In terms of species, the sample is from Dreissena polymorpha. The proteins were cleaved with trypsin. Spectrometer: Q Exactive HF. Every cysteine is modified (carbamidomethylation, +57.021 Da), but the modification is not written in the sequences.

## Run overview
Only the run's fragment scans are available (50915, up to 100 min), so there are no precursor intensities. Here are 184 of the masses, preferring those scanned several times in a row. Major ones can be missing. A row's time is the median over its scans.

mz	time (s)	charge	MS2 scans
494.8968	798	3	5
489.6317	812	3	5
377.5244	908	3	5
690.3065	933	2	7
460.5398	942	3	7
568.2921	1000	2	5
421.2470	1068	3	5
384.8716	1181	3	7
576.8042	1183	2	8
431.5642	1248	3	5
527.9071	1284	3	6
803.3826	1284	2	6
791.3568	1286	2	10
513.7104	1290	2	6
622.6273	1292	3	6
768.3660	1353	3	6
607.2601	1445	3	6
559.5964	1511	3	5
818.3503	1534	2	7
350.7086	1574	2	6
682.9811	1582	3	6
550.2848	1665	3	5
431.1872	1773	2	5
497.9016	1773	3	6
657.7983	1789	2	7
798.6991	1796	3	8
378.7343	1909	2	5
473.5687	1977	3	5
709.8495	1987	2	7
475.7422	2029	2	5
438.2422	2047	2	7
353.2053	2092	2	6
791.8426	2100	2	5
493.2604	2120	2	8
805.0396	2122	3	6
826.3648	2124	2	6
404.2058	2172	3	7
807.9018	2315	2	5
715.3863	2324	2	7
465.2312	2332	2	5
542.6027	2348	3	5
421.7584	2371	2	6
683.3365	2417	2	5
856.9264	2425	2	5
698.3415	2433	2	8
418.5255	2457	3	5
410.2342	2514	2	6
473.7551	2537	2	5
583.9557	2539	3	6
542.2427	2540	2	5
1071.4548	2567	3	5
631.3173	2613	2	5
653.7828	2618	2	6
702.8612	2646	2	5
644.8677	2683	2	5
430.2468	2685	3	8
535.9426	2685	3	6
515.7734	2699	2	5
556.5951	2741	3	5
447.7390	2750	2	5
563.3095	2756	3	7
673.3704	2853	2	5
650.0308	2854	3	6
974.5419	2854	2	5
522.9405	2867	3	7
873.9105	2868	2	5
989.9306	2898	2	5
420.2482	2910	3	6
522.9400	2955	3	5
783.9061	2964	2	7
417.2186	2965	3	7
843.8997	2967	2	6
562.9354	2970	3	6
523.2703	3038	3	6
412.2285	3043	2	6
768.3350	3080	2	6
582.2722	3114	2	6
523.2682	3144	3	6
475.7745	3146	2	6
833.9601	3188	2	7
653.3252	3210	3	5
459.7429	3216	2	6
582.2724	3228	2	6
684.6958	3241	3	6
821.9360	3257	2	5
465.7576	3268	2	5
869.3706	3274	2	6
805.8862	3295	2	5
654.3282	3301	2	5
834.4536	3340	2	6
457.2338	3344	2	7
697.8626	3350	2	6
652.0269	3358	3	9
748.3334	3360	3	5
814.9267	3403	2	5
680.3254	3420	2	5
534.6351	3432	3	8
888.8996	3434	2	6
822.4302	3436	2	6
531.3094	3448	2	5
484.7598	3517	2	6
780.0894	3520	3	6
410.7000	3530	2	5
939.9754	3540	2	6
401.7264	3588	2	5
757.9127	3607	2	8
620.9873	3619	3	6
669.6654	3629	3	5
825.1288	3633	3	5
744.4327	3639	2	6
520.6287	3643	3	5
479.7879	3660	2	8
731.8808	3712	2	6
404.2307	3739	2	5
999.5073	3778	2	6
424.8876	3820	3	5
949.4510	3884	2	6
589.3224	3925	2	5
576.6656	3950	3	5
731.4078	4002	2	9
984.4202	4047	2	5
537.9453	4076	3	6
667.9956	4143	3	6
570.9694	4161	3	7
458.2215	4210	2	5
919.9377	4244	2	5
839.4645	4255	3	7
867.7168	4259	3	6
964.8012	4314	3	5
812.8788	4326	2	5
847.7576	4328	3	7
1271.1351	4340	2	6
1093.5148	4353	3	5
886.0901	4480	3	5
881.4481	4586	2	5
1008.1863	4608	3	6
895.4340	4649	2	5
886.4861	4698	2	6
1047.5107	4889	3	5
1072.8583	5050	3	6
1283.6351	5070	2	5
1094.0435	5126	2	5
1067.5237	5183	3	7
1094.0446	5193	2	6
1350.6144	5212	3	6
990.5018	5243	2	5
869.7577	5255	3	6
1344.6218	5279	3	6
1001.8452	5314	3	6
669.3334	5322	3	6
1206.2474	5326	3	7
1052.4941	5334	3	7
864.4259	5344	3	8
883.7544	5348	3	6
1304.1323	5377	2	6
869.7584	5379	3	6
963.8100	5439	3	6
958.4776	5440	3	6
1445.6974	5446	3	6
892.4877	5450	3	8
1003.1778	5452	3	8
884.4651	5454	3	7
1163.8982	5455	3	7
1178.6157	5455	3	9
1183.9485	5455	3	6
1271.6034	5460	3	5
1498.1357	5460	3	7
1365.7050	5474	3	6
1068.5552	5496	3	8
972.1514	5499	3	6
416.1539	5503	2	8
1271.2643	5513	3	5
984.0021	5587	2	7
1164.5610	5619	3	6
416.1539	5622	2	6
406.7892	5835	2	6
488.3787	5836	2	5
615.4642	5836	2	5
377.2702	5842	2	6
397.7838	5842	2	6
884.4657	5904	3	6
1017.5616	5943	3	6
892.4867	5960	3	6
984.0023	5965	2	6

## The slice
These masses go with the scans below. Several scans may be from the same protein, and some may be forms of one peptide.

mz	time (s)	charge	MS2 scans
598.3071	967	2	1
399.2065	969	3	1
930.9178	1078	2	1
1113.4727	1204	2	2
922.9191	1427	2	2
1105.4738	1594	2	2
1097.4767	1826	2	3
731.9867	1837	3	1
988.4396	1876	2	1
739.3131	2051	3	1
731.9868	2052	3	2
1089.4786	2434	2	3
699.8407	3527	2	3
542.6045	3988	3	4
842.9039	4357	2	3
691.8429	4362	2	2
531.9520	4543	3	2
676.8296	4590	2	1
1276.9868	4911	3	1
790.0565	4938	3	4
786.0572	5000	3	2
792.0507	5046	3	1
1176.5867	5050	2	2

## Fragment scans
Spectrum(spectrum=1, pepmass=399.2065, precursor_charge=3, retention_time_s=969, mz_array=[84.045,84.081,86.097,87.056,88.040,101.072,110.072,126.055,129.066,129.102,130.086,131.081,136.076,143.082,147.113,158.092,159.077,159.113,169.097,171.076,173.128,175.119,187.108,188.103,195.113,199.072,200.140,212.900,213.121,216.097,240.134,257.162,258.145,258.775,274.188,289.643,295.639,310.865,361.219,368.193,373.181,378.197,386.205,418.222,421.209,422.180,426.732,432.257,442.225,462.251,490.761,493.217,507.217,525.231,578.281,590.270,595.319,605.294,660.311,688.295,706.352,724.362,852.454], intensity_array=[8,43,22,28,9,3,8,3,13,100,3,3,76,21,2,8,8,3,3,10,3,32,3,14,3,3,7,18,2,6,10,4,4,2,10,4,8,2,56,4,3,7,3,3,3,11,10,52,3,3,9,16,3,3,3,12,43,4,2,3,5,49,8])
Explained peaks:
mz,ion
175.119,y1
274.188,y2
361.219,y3
432.257,y4
595.319,y5
724.362,y6
852.454,y7
426.732,y7²⁺
462.251,y8²⁺
490.761,y9²⁺
216.097,b2
158.092,y1-NH3
257.162,y2-NH3
706.352,y6-H2O
418.222,y7-NH3²⁺
199.072,b2-NH3
87.056,a1
188.103,a2
101.072,GA-CO internal
129.066,GA internal
131.081,TG-CO internal
159.077,TG internal
159.113,SV-CO internal
169.097,SV-H2O internal
187.108,SV internal
200.140,AK internal
240.134,KE-H2O internal
258.145,KE internal
386.205,GAKE internal
421.209,KEY internal
84.045,imm. E-H2O
84.081,imm. K-NH3
136.076,imm. Y
Best candidate: NTGAKEYASVR
How sure: 0.99
Competing matches: none
From: Uncharacterized protein (DPMN_108715, A0A9D4K9F4)

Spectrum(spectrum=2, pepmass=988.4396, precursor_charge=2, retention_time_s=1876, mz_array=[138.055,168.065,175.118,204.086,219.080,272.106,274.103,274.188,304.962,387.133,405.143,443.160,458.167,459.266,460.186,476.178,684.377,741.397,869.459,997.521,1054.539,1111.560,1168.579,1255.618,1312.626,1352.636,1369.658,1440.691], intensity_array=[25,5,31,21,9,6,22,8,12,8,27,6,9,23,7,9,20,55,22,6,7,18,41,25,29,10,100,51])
Explained peaks:
mz,ion
175.118,y1
274.188,y2
459.266,y4
684.377,y6
741.397,y7
869.459,y8
997.521,y9
1054.539,y10
1111.560,y11
1168.579,y12
1255.618,y13
1312.626,y14
1369.658,y15
1440.691,y16
219.080,b2
405.143,b4
1352.636,y15-NH3
272.106,b3-H2O
387.133,b4-H2O
274.103,SAD internal
Best candidate: MSADMAGGSGGGQQGPQGQVR
How sure: 0.99
Competing matches: none
From: Uncharacterized protein (DPMN_108715, A0A9D4K9F4)

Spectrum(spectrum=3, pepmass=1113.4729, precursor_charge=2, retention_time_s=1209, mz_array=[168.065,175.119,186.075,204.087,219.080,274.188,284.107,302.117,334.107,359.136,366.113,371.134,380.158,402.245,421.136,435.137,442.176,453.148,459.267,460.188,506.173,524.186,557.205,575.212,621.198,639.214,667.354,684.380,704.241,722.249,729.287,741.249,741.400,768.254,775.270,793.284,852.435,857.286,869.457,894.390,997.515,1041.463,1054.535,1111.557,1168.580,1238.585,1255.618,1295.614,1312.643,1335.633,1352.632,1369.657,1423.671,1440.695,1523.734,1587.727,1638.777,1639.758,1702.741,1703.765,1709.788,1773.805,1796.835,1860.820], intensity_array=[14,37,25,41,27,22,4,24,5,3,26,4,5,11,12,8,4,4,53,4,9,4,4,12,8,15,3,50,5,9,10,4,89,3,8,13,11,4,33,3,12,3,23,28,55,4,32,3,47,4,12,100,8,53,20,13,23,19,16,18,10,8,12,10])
Compared with scan 2, the neutral mass is about 250.07 Da heavier. Shared peaks include that scan's y9, y10, y11, y12, y13, y14, y15 and y16.
Explained peaks:
mz,ion
175.119,y1
274.188,y2
402.245,y3
459.267,y4
684.380,y6
741.400,y7
869.457,y8
997.515,y9
1054.535,y10
1111.557,y11
1168.580,y12
1255.618,y13
1312.643,y14
1369.657,y15
1440.695,y16
1587.727,y17
1702.741,y18
1773.805,y19
1860.820,y20
366.113,b3
453.148,b4
524.186,b5
639.214,b6
857.286,b8
667.354,y6-NH3
852.435,y8-NH3
1238.585,y13-NH3
1295.614,y14-NH3
1352.632,y15-NH3
1423.671,y16-NH3
1523.734,y17-CH4SO
1709.788,y19-CH4SO
1796.835,y20-CH4SO
435.137,b4-H2O
506.173,b5-H2O
621.198,b6-H2O
722.249,b7-CH4SO
793.284,b8-CH4SO
219.080,M[+15.9949]A internal
334.107,ADM[+15.9949] internal
421.136,SADM[+15.9949] internal
Best candidate: MAM[+31.9898]SADM[+15.9949]AGGSGGGQQGPQGQVR
How sure: 0.75
Competing matches: M[+31.9898]AMSADM[+15.9949]AGGSGGGQQGPQGQVR - 0.10
From: Uncharacterized protein (DPMN_108715, A0A9D4K9F4)

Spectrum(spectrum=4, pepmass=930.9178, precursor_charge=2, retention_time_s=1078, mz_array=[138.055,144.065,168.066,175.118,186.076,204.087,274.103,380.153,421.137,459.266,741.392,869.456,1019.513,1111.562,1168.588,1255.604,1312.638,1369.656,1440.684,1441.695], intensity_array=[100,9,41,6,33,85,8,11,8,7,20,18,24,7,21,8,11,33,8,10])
Compared with scan 2, the neutral mass is about 115.04 Da lighter. The peaks in common include that scan's y7, y8, y11, y12, y13, y14, y15 and y16.
Explained peaks:
mz,ion
175.118,y1
459.266,y4
741.392,y7
869.456,y8
1111.562,y11
1168.588,y12
1255.604,y13
1312.638,y14
1369.656,y15
1440.684,y16
274.103,b3
421.137,b4
1441.695,y16 13C
Best candidate: SADM[+15.9949]AGGSGGGQQGPQGQVR
How sure: 0.99
Competing matches: none
From: Uncharacterized protein (DPMN_108715, A0A9D4K9F4)

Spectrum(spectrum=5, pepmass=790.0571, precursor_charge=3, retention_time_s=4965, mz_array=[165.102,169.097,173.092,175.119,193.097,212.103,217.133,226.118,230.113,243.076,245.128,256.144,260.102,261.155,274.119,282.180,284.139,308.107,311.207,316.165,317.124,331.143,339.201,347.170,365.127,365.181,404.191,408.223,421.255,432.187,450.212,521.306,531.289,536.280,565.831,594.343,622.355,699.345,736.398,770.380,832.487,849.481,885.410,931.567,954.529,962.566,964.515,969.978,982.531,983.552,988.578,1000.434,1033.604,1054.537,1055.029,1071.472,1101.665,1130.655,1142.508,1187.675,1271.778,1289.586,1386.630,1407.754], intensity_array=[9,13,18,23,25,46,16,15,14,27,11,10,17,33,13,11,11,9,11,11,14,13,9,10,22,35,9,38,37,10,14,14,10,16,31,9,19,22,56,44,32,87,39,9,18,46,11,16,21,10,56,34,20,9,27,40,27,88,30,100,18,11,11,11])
Explained peaks:
mz,ion
175.119,y1
421.255,y3
536.280,y4
699.345,y5
770.380,y6
885.410,y7
1000.434,y8
1071.472,y9
1142.508,y10
1289.586,y11
1386.630,y12
969.978,y16²⁺
1055.029,y18²⁺
260.102,b2
317.124,b3
982.531,b8
964.515,b8-H2O
531.289,b9-H2O²⁺
954.529,a8
316.165,PFA internal
Best candidate: GW[+15.9949]GIIRPWPFAADDAYDVFR
How sure: 0.75
Competing matches: something else - 0.25
From: Uncharacterized protein (DPMN_108715, A0A9D4K9F4), if the peptide is right

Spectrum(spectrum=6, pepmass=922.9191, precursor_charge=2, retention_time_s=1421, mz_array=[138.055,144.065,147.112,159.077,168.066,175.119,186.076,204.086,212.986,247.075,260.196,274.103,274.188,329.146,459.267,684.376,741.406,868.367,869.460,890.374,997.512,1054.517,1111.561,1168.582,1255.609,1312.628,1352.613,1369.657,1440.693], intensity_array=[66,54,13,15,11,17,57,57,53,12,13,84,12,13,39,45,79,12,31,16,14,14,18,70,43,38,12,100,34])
Compared with scan 4, this peptide measures about 16.00 Da lighter. Shared peaks include scan 4's y7, y8, y11, y12, y13, y14, y15 and y16.
Explained peaks:
mz,ion
175.119,y1
274.188,y2
459.267,y4
684.376,y6
741.406,y7
869.460,y8
997.512,y9
1111.561,y11
1168.582,y12
1255.609,y13
1312.628,y14
1369.657,y15
1440.693,y16
159.077,b2
274.103,b3
247.075,DM internal
Best candidate: SADMAGGSGGGQQGPQGQVR
How sure: 0.99
Competing matches: none
From: Uncharacterized protein (DPMN_108715, A0A9D4K9F4)

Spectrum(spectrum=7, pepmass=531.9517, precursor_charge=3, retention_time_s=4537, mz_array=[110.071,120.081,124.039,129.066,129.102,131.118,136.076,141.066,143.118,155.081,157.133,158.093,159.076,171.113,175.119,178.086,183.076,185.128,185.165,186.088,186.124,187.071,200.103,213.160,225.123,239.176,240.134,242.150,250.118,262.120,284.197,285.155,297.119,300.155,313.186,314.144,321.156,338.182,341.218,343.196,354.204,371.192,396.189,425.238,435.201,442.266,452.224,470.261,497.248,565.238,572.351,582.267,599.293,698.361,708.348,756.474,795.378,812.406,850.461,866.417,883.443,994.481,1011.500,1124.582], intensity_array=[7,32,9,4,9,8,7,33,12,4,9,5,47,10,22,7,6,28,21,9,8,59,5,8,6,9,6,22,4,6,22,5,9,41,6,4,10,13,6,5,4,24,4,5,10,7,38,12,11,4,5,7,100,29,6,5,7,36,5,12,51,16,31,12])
Explained peaks:
mz,ion
175.119,y1
338.182,y2
452.224,y3
599.293,y4
698.361,y5
812.406,y6
883.443,y7
1011.500,y8
1124.582,y9
187.071,b2
300.155,b3
371.192,b4
470.261,b5
158.093,y1-NH3
321.156,y2-NH3
435.201,y3-NH3
582.267,y4-NH3
795.378,y6-NH3
866.417,y7-NH3
994.481,y8-NH3
159.076,a2
343.196,a4
442.266,a5
143.118,AV-CO internal
157.133,LA-CO internal
171.113,AV internal
185.128,LA internal
185.165,VI-CO internal
186.088,AN internal
200.103,QA internal
213.160,VI internal
242.150,IQ internal
262.120,FN internal
284.197,LAV internal
285.155,ANV internal
313.186,IQA internal
314.144,QAN internal
341.218,VIQ internal
120.081,imm. F
136.076,imm. Y
Best candidate: GELAVIQANVFNYR
How sure: 0.99
Competing matches: none
From: Uncharacterized protein (DPMN_108715, A0A9D4K9F4)

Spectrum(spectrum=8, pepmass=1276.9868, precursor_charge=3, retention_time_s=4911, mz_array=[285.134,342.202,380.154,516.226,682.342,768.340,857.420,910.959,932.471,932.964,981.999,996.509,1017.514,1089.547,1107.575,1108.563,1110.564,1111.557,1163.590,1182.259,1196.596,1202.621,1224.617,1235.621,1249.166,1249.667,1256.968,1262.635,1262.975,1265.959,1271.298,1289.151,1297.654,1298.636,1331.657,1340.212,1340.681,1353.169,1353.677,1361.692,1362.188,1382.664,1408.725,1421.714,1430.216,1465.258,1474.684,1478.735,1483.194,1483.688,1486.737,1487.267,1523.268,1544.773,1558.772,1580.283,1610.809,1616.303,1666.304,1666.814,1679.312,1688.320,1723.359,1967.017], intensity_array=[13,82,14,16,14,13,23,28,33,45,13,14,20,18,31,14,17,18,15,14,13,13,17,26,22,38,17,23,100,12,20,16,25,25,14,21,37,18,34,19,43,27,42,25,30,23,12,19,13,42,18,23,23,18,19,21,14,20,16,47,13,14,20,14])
Explained peaks: -
Best candidate: none found

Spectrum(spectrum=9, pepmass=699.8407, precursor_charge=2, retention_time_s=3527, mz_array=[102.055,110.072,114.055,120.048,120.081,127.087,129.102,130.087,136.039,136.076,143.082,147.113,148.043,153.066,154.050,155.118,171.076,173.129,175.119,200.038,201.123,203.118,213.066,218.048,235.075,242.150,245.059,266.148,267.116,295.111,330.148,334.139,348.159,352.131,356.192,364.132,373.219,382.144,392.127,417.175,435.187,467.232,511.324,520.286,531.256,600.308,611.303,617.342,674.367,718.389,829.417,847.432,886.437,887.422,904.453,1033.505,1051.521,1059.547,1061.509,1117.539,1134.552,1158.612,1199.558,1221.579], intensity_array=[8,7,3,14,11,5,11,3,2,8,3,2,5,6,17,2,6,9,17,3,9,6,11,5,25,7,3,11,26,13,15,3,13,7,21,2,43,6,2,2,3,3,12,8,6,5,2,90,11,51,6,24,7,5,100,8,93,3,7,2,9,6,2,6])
Explained peaks:
mz,ion
175.119,y1
373.219,y3
520.286,y4
617.342,y5
718.389,y6
847.432,y7
904.453,y8
1051.521,y9
201.123,b2
348.159,b3
356.192,y3-NH3
600.308,y5-NH3
829.417,y7-H2O
886.437,y8-H2O
887.422,y8-NH3
1033.505,y9-H2O
1134.552,y10-CH4SO
330.148,b3-H2O
173.129,a2
235.075,SM[+15.9949] internal
267.116,M[+15.9949]F-CO internal
295.111,M[+15.9949]F internal
334.139,FGE internal
352.131,M[+15.9949]FG internal
364.132,SM[+15.9949]F-H2O internal
382.144,SM[+15.9949]F internal
435.187,FGET internal
102.055,imm. E
120.081,imm. F
Best candidate: LSM[+15.9949]FGETPFPTR
How sure: 0.99
Competing matches: none
From: Uncharacterized protein (DPMN_108715, A0A9D4K9F4)

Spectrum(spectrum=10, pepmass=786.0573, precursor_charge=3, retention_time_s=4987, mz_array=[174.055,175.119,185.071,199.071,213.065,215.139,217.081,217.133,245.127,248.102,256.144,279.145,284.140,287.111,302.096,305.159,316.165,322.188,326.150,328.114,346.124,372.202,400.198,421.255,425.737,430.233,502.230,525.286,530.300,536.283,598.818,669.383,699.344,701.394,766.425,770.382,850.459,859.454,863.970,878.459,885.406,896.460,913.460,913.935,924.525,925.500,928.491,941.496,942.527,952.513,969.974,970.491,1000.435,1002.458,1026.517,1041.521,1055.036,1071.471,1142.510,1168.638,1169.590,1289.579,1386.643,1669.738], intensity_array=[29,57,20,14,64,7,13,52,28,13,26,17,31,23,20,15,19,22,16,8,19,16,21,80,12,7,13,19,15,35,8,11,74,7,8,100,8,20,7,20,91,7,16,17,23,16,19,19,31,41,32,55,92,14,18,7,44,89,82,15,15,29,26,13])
Explained peaks:
mz,ion
175.119,y1
322.188,y2
421.255,y3
536.283,y4
699.344,y5
770.382,y6
885.406,y7
1000.435,y8
1071.471,y9
1142.510,y10
1289.579,y11
1386.643,y12
969.974,y16²⁺
1026.517,y17²⁺
1055.036,y18²⁺
248.102,b2
305.159,y2-NH3
287.111,b3-H2O
400.198,b4-H2O
669.383,b6-H2O
952.513,b8-H2O
525.286,b9-H2O²⁺
598.818,b10-H2O²⁺
217.133,PF-CO internal
245.127,PF internal
256.144,PW-CO internal
284.140,PW internal
302.096,ADD internal
316.165,PFA internal
502.230,PFAAD internal
Best candidate: GW[+3.9949]GIIRPWPFAADDAYDVFR
How sure: 0.90
Competing matches: none
From: Uncharacterized protein (DPMN_108715, A0A9D4K9F4)

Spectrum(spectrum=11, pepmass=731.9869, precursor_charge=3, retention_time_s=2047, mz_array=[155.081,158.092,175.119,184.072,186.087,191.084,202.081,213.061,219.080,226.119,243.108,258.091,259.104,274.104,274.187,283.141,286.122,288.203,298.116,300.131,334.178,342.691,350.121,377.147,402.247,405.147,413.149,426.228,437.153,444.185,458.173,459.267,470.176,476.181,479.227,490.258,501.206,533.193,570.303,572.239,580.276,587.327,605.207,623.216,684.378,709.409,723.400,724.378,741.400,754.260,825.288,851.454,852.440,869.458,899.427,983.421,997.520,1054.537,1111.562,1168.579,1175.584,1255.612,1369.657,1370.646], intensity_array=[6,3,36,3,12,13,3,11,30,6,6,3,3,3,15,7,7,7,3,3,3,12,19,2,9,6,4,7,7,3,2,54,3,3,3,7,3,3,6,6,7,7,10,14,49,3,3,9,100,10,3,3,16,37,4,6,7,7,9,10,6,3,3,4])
Against scan 4, the neutral mass is about 333.12 Da heavier. Shared peaks include that scan's y1, y4, y7, y8, y11, y12, y13 and y15. Moved by the same mass: scan 4's b4 to 754.260 (b7 here).
Explained peaks:
mz,ion
175.119,y1
274.187,y2
402.247,y3
459.267,y4
587.327,y5
684.378,y6
342.691,y6²⁺
741.400,y7
869.458,y8
997.520,y9
1054.537,y10
1111.562,y11
1168.579,y12
1255.612,y13
1369.657,y15
219.080,b2
350.121,b3
437.153,b4
623.216,b6
754.260,b7
825.288,b8
158.092,y1-NH3
570.303,y5-NH3
334.178,y6-NH3²⁺
724.378,y7-NH3
155.081,b2-CH4SO
286.122,b3-CH4SO
605.207,b6-H2O
191.084,a2
184.072,GGS-H2O internal
186.087,GQ internal
202.081,GGS internal
226.119,PQ internal
243.108,GGQ internal
259.104,GGSG internal
274.104,SAD internal
283.141,QGP internal
300.131,GGGQ internal
Best candidate: M[+15.9949]AMSADMAGGSGGGQQGPQGQVR
How sure: 0.95
Competing matches: none
From: Uncharacterized protein (DPMN_108715, A0A9D4K9F4)

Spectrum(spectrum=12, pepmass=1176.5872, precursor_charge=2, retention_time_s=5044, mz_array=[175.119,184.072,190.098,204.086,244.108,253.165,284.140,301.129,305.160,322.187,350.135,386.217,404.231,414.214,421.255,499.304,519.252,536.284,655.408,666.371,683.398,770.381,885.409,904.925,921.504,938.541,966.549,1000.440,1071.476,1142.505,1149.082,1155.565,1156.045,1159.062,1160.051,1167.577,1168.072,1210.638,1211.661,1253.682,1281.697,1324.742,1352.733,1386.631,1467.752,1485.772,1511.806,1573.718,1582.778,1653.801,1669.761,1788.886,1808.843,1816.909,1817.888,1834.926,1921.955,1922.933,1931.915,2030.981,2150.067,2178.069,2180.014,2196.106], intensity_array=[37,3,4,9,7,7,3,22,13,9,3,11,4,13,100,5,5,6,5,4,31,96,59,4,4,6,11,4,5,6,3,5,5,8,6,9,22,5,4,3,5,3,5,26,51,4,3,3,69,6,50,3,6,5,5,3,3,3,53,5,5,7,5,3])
Relative to scan 10, the neutral mass is about 3.99 Da lighter. Recurring here: scan 10's y3, y4, y6, y7, y8, y9, y10 and y12. Moved by the same mass: scan 10's b2 to 244.108.
Explained peaks:
mz,ion
175.119,y1
322.187,y2
421.255,y3
536.284,y4
770.381,y6
885.409,y7
1000.440,y8
1071.476,y9
1142.505,y10
1386.631,y12
1669.761,y14
244.108,b2
301.129,b3
414.214,b4
683.398,b6
1210.638,b10
1281.697,b11
1352.733,b12
1467.752,b13
1582.778,b14
1653.801,b15
1931.915,b17
2030.981,b18
2178.069,b19
305.160,y2-NH3
404.231,y3-NH3
519.252,y4-NH3
1808.843,y15-NH3
904.925,y15-NH3²⁺
666.371,b6-NH3
386.217,a4
655.408,a6
1167.577,parent-H2O²⁺
1168.072,parent-NH3²⁺
284.140,PW internal
350.135,DAY internal
Best candidate: GWGIIRPWPFAADDAYDVFR
How sure: 0.99
Competing matches: none
From: Uncharacterized protein (DPMN_108715, A0A9D4K9F4)

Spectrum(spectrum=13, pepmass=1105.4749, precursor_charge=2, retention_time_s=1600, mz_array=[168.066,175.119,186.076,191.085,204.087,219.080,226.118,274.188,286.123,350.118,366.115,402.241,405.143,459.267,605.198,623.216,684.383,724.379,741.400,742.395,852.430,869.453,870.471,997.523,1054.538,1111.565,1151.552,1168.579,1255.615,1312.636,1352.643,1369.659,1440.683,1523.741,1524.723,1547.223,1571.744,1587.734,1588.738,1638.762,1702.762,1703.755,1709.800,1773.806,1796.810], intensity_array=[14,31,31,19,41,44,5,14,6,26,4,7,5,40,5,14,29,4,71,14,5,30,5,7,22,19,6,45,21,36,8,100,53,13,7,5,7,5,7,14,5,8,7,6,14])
Against scan 11, this peptide measures about 16.00 Da heavier. The peaks in common include that scan's y7, y8, y9, y10, y11, y12, y13 and y15.
Explained peaks:
mz,ion
175.119,y1
274.188,y2
402.241,y3
459.267,y4
684.383,y6
741.400,y7
869.453,y8
997.523,y9
1054.538,y10
1111.565,y11
1168.579,y12
1255.615,y13
1312.636,y14
1369.659,y15
1440.683,y16
1587.734,y17
1702.762,y18
1773.806,y19
219.080,b2
350.118,b3
623.216,b6
724.379,y7-NH3
852.430,y8-NH3
1151.552,y12-NH3
1352.643,y15-NH3
1523.741,y17-CH4SO
1638.762,y18-CH4SO
1709.800,y19-CH4SO
286.123,b3-CH4SO
605.198,b6-H2O
191.085,a2
226.118,PQ internal
405.143,MSAD internal
1588.738,y17 13C
1703.755,y18 13C
Best candidate: M[+15.9949]AMSADM[+15.9949]AGGSGGGQQGPQGQVR
How sure: 0.95
Competing matches: none
From: Uncharacterized protein (DPMN_108715, A0A9D4K9F4)

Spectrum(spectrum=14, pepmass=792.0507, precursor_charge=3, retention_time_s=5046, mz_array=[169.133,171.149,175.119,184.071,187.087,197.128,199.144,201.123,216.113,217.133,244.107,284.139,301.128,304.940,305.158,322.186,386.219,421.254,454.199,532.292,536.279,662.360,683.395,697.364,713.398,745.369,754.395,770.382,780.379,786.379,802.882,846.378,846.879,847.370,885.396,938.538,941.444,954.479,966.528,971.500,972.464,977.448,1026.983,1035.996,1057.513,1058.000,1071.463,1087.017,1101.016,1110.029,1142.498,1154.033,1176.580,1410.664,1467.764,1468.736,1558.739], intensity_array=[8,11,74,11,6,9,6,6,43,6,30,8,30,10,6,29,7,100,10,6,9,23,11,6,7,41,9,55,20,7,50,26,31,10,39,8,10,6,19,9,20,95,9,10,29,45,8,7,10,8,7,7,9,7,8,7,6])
Explained peaks: -
Best candidate: no peptide assigned

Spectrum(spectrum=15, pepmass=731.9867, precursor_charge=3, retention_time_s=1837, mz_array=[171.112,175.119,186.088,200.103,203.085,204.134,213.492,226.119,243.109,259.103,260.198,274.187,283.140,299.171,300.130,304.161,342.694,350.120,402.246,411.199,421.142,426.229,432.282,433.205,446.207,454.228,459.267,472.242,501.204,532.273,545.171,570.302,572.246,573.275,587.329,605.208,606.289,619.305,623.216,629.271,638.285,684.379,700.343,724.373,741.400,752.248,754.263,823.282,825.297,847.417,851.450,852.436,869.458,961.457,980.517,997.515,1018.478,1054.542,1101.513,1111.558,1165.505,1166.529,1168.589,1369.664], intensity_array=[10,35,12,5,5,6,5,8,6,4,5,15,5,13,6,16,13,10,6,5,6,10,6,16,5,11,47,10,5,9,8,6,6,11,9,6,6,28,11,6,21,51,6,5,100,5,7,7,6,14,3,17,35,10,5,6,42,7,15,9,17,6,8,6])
Same precursor as scan 11, but 4 min earlier. A modification may sit on another residue here, which would move the fragments between the two sites. The peaks in common include scan 11's y6²⁺, y7, y8, y9, y10, y11, y12 and y15.
Explained peaks:
mz,ion
175.119,y1
274.187,y2
402.246,y3
459.267,y4
587.329,y5
684.379,y6
342.694,y6²⁺
741.400,y7
869.458,y8
997.515,y9
1054.542,y10
1111.558,y11
1168.589,y12
1369.664,y15
203.085,b2
350.120,b3
623.216,b6
754.263,b7
825.297,b8
570.302,y5-NH3
724.373,y7-NH3
852.436,y8-NH3
619.305,y13-H2O²⁺
605.208,b6-H2O
186.088,GQ internal
226.119,PQ internal
243.109,GGQ internal
259.103,GGSG internal
283.140,QGP internal
300.130,GGGQ internal
411.199,QQGP internal
421.142,M[+15.9949]SAD internal
Best candidate: MAM[+15.9949]SADMAGGSGGGQQGPQGQVR
How sure: 0.85
Competing matches: M[+15.9949]AMSADMAGGSGGGQQGPQGQVR - 0.10
From: Uncharacterized protein (DPMN_108715, A0A9D4K9F4)

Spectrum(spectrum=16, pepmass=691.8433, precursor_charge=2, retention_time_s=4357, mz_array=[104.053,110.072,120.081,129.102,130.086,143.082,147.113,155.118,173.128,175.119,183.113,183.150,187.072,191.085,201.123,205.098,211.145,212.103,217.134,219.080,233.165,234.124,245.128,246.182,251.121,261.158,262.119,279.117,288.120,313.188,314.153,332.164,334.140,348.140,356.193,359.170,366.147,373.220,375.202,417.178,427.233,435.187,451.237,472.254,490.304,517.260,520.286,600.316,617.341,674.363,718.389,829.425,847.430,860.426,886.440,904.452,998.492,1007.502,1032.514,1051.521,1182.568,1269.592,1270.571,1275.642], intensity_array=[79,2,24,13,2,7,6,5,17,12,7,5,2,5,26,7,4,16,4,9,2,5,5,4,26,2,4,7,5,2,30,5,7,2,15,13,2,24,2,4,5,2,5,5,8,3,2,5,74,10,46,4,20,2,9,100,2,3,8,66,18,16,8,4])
Relative to scan 9, the neutral mass is about 15.99 Da lighter. Shared peaks include that scan's y1, y3, y4, y5, y6, y7, y8 and y9. Shifted by that mass: scan 9's b3 to 332.164.
Explained peaks:
mz,ion
175.119,y1
373.220,y3
520.286,y4
617.341,y5
718.389,y6
847.430,y7
904.452,y8
1051.521,y9
1182.568,y10
1269.592,y11
201.123,b2
332.164,b3
356.193,y3-NH3
600.316,y5-NH3
829.425,y7-H2O
886.440,y8-H2O
517.260,y9-H2O²⁺
183.113,b2-H2O
314.153,b3-H2O
173.128,a2
187.072,GE internal
191.085,SM-CO internal
205.098,FG internal
217.134,PF-CO internal
219.080,SM internal
245.128,PF internal
251.121,MF-CO internal
279.117,MF internal
288.120,GET internal
334.140,FGE internal
348.140,SMF-H2O internal
366.147,SMF internal
435.187,FGET internal
104.053,imm. M
120.081,imm. F
Best candidate: LSMFGETPFPTR
How sure: 0.99
Competing matches: none
From: Uncharacterized protein (DPMN_108715, A0A9D4K9F4)

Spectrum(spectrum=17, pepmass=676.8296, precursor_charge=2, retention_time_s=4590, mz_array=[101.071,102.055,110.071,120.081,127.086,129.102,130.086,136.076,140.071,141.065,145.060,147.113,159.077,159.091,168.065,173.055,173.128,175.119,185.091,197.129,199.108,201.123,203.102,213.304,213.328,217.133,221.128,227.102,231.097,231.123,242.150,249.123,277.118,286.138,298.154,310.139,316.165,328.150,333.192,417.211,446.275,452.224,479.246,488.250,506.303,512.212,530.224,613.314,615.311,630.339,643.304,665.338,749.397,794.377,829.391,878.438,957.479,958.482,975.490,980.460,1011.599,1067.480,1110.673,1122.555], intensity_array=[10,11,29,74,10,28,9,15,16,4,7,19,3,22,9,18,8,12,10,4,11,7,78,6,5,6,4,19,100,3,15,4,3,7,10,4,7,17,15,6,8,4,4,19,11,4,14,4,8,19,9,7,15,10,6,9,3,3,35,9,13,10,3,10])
Explained peaks:
mz,ion
147.113,y1
333.192,y2
446.275,y3
749.397,y5
878.438,y6
975.490,y7
488.250,y7²⁺
1122.555,y8
231.097,b2
129.102,y1-H2O
130.086,y1-NH3
316.165,y2-NH3
630.339,y4-H2O
957.479,y7-H2O
479.246,y7-H2O²⁺
203.102,a2
199.108,PE-CO internal
227.102,PE internal
249.123,EF-CO internal
277.118,EF internal
310.139,PET-H2O internal
328.150,PET internal
417.211,TW[+15.9949]L internal
530.224,PETW[+15.9949] internal
643.304,PETW[+15.9949]L internal
829.391,PETW[+15.9949]LW internal
102.055,imm. E
120.081,imm. F
159.091,imm. W
958.482,y7-H2O 13C
Best candidate: TEFPETW[+15.9949]LWK
How sure: 0.75
Competing matches: something else - 0.25
From: Uncharacterized protein (DPMN_108715, A0A9D4K9F4), if the peptide is right

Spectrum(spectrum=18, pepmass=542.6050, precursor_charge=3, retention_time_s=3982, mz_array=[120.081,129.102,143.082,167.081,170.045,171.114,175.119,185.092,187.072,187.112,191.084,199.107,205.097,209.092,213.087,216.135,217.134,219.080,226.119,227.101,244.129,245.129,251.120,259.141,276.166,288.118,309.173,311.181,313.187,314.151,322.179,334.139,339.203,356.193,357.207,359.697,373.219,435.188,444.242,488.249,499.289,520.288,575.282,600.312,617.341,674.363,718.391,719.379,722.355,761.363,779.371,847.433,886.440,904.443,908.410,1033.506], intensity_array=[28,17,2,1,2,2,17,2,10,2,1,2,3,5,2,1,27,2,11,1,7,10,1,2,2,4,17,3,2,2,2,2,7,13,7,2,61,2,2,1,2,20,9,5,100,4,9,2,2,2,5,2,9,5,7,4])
Against scan 16, the neutral mass is about 243.12 Da heavier. Shared peaks include scan 16's y1, y3, y4, y5, y6, y7 and y8. Moved by the same mass: scan 16's b2 to 444.242 (b4 here), b3 to 575.282 (b5 here).
Explained peaks:
mz,ion
175.119,y1
276.166,y2
373.219,y3
187.112,y3²⁺
520.288,y4
617.341,y5
309.173,y5²⁺
718.391,y6
359.697,y6²⁺
847.433,y7
904.443,y8
244.129,b2
357.207,b3
444.242,b4
575.282,b5
722.355,b6
779.371,b7
908.410,b8
259.141,y2-NH3
356.193,y3-NH3
600.312,y5-NH3
886.440,y8-H2O
1033.506,y9-H2O
226.119,b2-H2O
227.101,b2-NH3
339.203,b3-H2O
761.363,b7-H2O
216.135,a2
171.114,TP-CO internal
187.072,GE internal
191.084,SM-CO internal
199.107,TP internal
205.097,FG internal
217.134,PF-CO internal
219.080,SM internal
245.129,PF internal
288.118,GET internal
334.139,FGE internal
435.188,FGET internal
120.081,imm. F
Best candidate: DKLSMFGETPFPTR
How sure: 0.99
Competing matches: none
From: Uncharacterized protein (DPMN_108715, A0A9D4K9F4)

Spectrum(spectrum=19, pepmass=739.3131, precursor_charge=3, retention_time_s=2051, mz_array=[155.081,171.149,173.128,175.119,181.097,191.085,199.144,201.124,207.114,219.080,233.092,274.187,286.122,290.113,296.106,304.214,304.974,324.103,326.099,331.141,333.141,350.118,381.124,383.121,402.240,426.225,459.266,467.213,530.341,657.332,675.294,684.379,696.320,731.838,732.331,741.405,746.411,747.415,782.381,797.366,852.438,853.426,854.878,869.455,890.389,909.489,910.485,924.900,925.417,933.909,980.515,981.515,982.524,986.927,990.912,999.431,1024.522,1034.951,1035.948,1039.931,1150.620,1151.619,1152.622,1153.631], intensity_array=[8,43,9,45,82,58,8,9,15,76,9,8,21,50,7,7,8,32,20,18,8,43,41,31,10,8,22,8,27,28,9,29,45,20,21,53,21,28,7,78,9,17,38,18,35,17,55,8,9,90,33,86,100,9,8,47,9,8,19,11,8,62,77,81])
Explained peaks: -
Best candidate: unidentified

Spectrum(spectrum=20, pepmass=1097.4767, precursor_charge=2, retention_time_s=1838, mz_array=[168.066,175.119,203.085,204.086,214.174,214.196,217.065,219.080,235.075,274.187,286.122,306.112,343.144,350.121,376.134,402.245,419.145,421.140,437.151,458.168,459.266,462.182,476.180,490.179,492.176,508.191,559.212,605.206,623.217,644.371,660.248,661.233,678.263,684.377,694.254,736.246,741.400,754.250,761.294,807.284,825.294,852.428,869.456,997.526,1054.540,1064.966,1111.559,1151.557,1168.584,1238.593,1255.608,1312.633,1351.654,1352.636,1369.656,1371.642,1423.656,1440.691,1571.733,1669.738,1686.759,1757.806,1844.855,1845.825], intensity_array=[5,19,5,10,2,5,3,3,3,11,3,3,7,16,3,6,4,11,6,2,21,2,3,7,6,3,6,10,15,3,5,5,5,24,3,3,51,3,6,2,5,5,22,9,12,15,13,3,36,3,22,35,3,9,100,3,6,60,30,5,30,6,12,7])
The same neutral mass as scan 11, in a different charge state, but 3 min earlier. A modification may sit on another residue here, which would move the fragments between the two sites. Shared peaks include that scan's y7, y8, y9, y10, y11, y12, y13 and y15.
Explained peaks:
mz,ion
175.119,y1
274.187,y2
402.245,y3
459.266,y4
684.377,y6
741.400,y7
869.456,y8
997.526,y9
1054.540,y10
1111.559,y11
1168.584,y12
1255.608,y13
1312.633,y14
1369.656,y15
1440.691,y16
1571.733,y17
1686.759,y18
1757.806,y19
203.085,b2
350.121,b3
437.151,b4
508.191,b5
623.217,b6
754.250,b7
825.294,b8
852.428,y8-NH3
1151.557,y12-NH3
1238.593,y13-NH3
1351.654,y15-H2O
1352.636,y15-NH3
1423.656,y16-NH3
1669.738,y18-NH3
286.122,b3-CH4SO
419.145,b4-H2O
490.179,b5-H2O
605.206,b6-H2O
736.246,b7-H2O
761.294,b8-CH4SO
807.284,b8-H2O
217.065,M[+15.9949]S-H2O internal
219.080,AM[+15.9949] internal
235.075,M[+15.9949]S internal
306.112,AM[+15.9949]S internal
421.140,M[+15.9949]SAD internal
Best candidate: MAM[+15.9949]SADMAGGSGGGQQGPQGQVR
How sure: 0.80
Competing matches: M[+15.9949]AMSADMAGGSGGGQQGPQGQVR - 0.20
From: Uncharacterized protein (DPMN_108715, A0A9D4K9F4)

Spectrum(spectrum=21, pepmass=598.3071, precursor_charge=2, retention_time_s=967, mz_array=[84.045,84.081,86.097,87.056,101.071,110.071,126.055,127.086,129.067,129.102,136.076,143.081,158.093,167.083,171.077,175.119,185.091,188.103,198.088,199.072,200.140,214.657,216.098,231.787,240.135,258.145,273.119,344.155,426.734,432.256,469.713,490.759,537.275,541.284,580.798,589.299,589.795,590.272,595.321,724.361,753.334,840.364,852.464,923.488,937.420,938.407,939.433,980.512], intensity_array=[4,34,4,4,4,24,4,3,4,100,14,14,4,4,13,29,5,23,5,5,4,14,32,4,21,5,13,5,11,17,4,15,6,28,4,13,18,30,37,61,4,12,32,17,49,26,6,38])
Same neutral mass as scan 1, at another charge and at about the same time. The peaks in common include that scan's b2, y1, y4, y5, y6, y7, y7²⁺ and y9²⁺.
Explained peaks:
mz,ion
175.119,y1
432.256,y4
595.321,y5
724.361,y6
852.464,y7
426.734,y7²⁺
923.488,y8
980.512,y9
490.759,y9²⁺
541.284,y10²⁺
216.098,b2
273.119,b3
344.155,b4
158.093,y1-NH3
198.088,b2-H2O
199.072,b2-NH3
87.056,a1
188.103,a2
589.299,parent-H2O²⁺
589.795,parent-NH3²⁺
101.071,GA-CO internal
129.067,GA internal
200.140,AK internal
240.135,KE-H2O internal
258.145,KE internal
84.045,imm. E-H2O
84.081,imm. K-NH3
136.076,imm. Y
Best candidate: NTGAKEYASVR
How sure: 0.99
Competing matches: none
From: Uncharacterized protein (DPMN_108715, A0A9D4K9F4)

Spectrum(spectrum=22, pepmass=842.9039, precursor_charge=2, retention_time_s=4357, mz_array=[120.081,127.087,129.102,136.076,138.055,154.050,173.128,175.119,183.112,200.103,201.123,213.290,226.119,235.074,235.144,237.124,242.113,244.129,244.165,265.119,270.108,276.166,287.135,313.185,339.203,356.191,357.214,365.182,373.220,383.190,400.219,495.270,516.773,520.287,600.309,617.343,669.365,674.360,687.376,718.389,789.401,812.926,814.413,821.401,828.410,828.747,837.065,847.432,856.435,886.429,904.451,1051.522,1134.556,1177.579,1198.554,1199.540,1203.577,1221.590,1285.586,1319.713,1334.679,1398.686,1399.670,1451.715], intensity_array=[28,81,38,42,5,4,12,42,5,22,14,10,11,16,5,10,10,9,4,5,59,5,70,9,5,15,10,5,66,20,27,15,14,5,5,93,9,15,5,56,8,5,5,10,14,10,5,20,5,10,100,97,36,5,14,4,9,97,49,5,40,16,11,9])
Relative to scan 18, this peptide measures about 59.00 Da heavier. Shared peaks include scan 18's y1, y2, y3, y4, y5, y6, y7 and y8.
Explained peaks:
mz,ion
175.119,y1
276.166,y2
373.220,y3
520.287,y4
617.343,y5
718.389,y6
847.432,y7
904.451,y8
1051.522,y9
1198.554,y10
1285.586,y11
287.135,b2
400.219,b3
356.191,y3-NH3
600.309,y5-NH3
1134.556,y10-CH4SO
1221.590,y11-CH4SO
1334.679,y12-CH4SO
270.108,b2-NH3
383.190,b3-NH3
173.128,LS-CO internal
183.112,LS-H2O internal
201.123,LS internal
235.074,SM[+15.9949] internal
120.081,imm. F
Best candidate: [+43.0058]-DKLSM[+15.9949]FGETPFPTR
How sure: 0.55
Competing matches: DK[+43.0058]LSM[+15.9949]FGETPFPTR - 0.35
From: Uncharacterized protein (DPMN_108715, A0A9D4K9F4)

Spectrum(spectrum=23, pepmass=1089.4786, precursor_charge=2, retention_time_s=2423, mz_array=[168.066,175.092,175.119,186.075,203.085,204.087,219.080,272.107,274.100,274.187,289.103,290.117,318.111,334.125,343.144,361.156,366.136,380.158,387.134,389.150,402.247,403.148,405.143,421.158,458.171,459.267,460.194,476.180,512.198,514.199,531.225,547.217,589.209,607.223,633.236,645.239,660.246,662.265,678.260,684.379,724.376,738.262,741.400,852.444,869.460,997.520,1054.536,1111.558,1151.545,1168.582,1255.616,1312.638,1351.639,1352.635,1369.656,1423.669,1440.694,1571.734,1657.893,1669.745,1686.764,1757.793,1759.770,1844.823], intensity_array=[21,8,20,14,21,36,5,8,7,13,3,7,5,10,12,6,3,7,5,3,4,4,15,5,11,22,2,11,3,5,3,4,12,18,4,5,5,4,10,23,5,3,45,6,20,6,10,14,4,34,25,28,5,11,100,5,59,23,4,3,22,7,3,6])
Against scan 15, this peptide measures about 16.00 Da lighter. The peaks in common include scan 15's y6, y7, y8, y9, y10, y11, y12 and y15. Shifted by that mass: that scan's b3 to 334.125, b6 to 607.223, b7 to 738.262.
Explained peaks:
mz,ion
175.119,y1
274.187,y2
402.247,y3
459.267,y4
684.379,y6
741.400,y7
869.460,y8
997.520,y9
1054.536,y10
1111.558,y11
1168.582,y12
1255.616,y13
1312.638,y14
1369.656,y15
1440.694,y16
1571.734,y17
1686.764,y18
1757.793,y19
1844.823,y20
203.085,b2
334.125,b3
421.158,b4
607.223,b6
738.262,b7
724.376,y7-NH3
1151.545,y12-NH3
1351.639,y15-H2O
1352.635,y15-NH3
1423.669,y16-NH3
1669.745,y18-NH3
403.148,b4-H2O
589.209,b6-H2O
175.092,a2
219.080,MS internal
272.107,AMS-H2O internal
290.117,AMS internal
318.111,ADM internal
361.156,AMSA internal
389.150,ADMA internal
405.143,MSAD internal
Best candidate: MAMSADMAGGSGGGQQGPQGQVR
How sure: 0.99
Competing matches: none
From: Uncharacterized protein (DPMN_108715, A0A9D4K9F4)

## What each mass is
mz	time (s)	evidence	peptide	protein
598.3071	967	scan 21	NTGAKEYASVR	Uncharacterized protein (A0A9D4K9F4)
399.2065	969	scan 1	NTGAKEYASVR	Uncharacterized protein (A0A9D4K9F4)
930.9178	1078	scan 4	SADM[+15.9949]AGGSGGGQQGPQGQVR	Uncharacterized protein (A0A9D4K9F4)
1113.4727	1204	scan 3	MAM[+31.9898]SADM[+15.9949]AGGSGGGQQGPQGQVR (site uncertain)	Uncharacterized protein (A0A9D4K9F4)
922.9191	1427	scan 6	SADMAGGSGGGQQGPQGQVR	Uncharacterized protein (A0A9D4K9F4)
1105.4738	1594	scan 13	M[+15.9949]AMSADM[+15.9949]AGGSGGGQQGPQGQVR	Uncharacterized protein (A0A9D4K9F4)
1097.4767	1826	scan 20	MAM[+15.9949]SADMAGGSGGGQQGPQGQVR (site uncertain)	Uncharacterized protein (A0A9D4K9F4)
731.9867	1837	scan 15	MAM[+15.9949]SADMAGGSGGGQQGPQGQVR (site uncertain)	Uncharacterized protein (A0A9D4K9F4)
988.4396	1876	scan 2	MSADMAGGSGGGQQGPQGQVR	Uncharacterized protein (A0A9D4K9F4)
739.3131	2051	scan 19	unassigned	-
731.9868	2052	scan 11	M[+15.9949]AMSADMAGGSGGGQQGPQGQVR	Uncharacterized protein (A0A9D4K9F4)
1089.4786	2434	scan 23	MAMSADMAGGSGGGQQGPQGQVR	Uncharacterized protein (A0A9D4K9F4)
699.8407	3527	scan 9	LSM[+15.9949]FGETPFPTR	Uncharacterized protein (A0A9D4K9F4)
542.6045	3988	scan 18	DKLSMFGETPFPTR	Uncharacterized protein (A0A9D4K9F4)
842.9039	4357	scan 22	[+43.0058]-DKLSM[+15.9949]FGETPFPTR (site uncertain)	Uncharacterized protein (A0A9D4K9F4)
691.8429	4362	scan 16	LSMFGETPFPTR	Uncharacterized protein (A0A9D4K9F4)
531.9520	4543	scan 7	GELAVIQANVFNYR	Uncharacterized protein (A0A9D4K9F4)
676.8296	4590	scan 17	TEFPETW[+15.9949]LWK (uncertain)	Uncharacterized protein (A0A9D4K9F4), if the peptide is right
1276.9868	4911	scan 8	unassigned	-
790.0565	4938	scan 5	GW[+15.9949]GIIRPWPFAADDAYDVFR (uncertain)	Uncharacterized protein (A0A9D4K9F4), if the peptide is right
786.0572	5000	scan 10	GW[+3.9949]GIIRPWPFAADDAYDVFR	Uncharacterized protein (A0A9D4K9F4)
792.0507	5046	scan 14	unassigned	-
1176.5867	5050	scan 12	GWGIIRPWPFAADDAYDVFR	Uncharacterized protein (A0A9D4K9F4)

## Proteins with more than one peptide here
- Scans 1, 2, 3, 4, 6, 7, 9, 10, 11, 12, 13, 15, 16, 18, 20, 21, 22 and 23: 8 peptides of Uncharacterized protein (DPMN_108715, A0A9D4K9F4). These scans cover residues 658-691, 729-751 and 824-848 of its 1146 residues. Scans 5 and 17 may belong here too.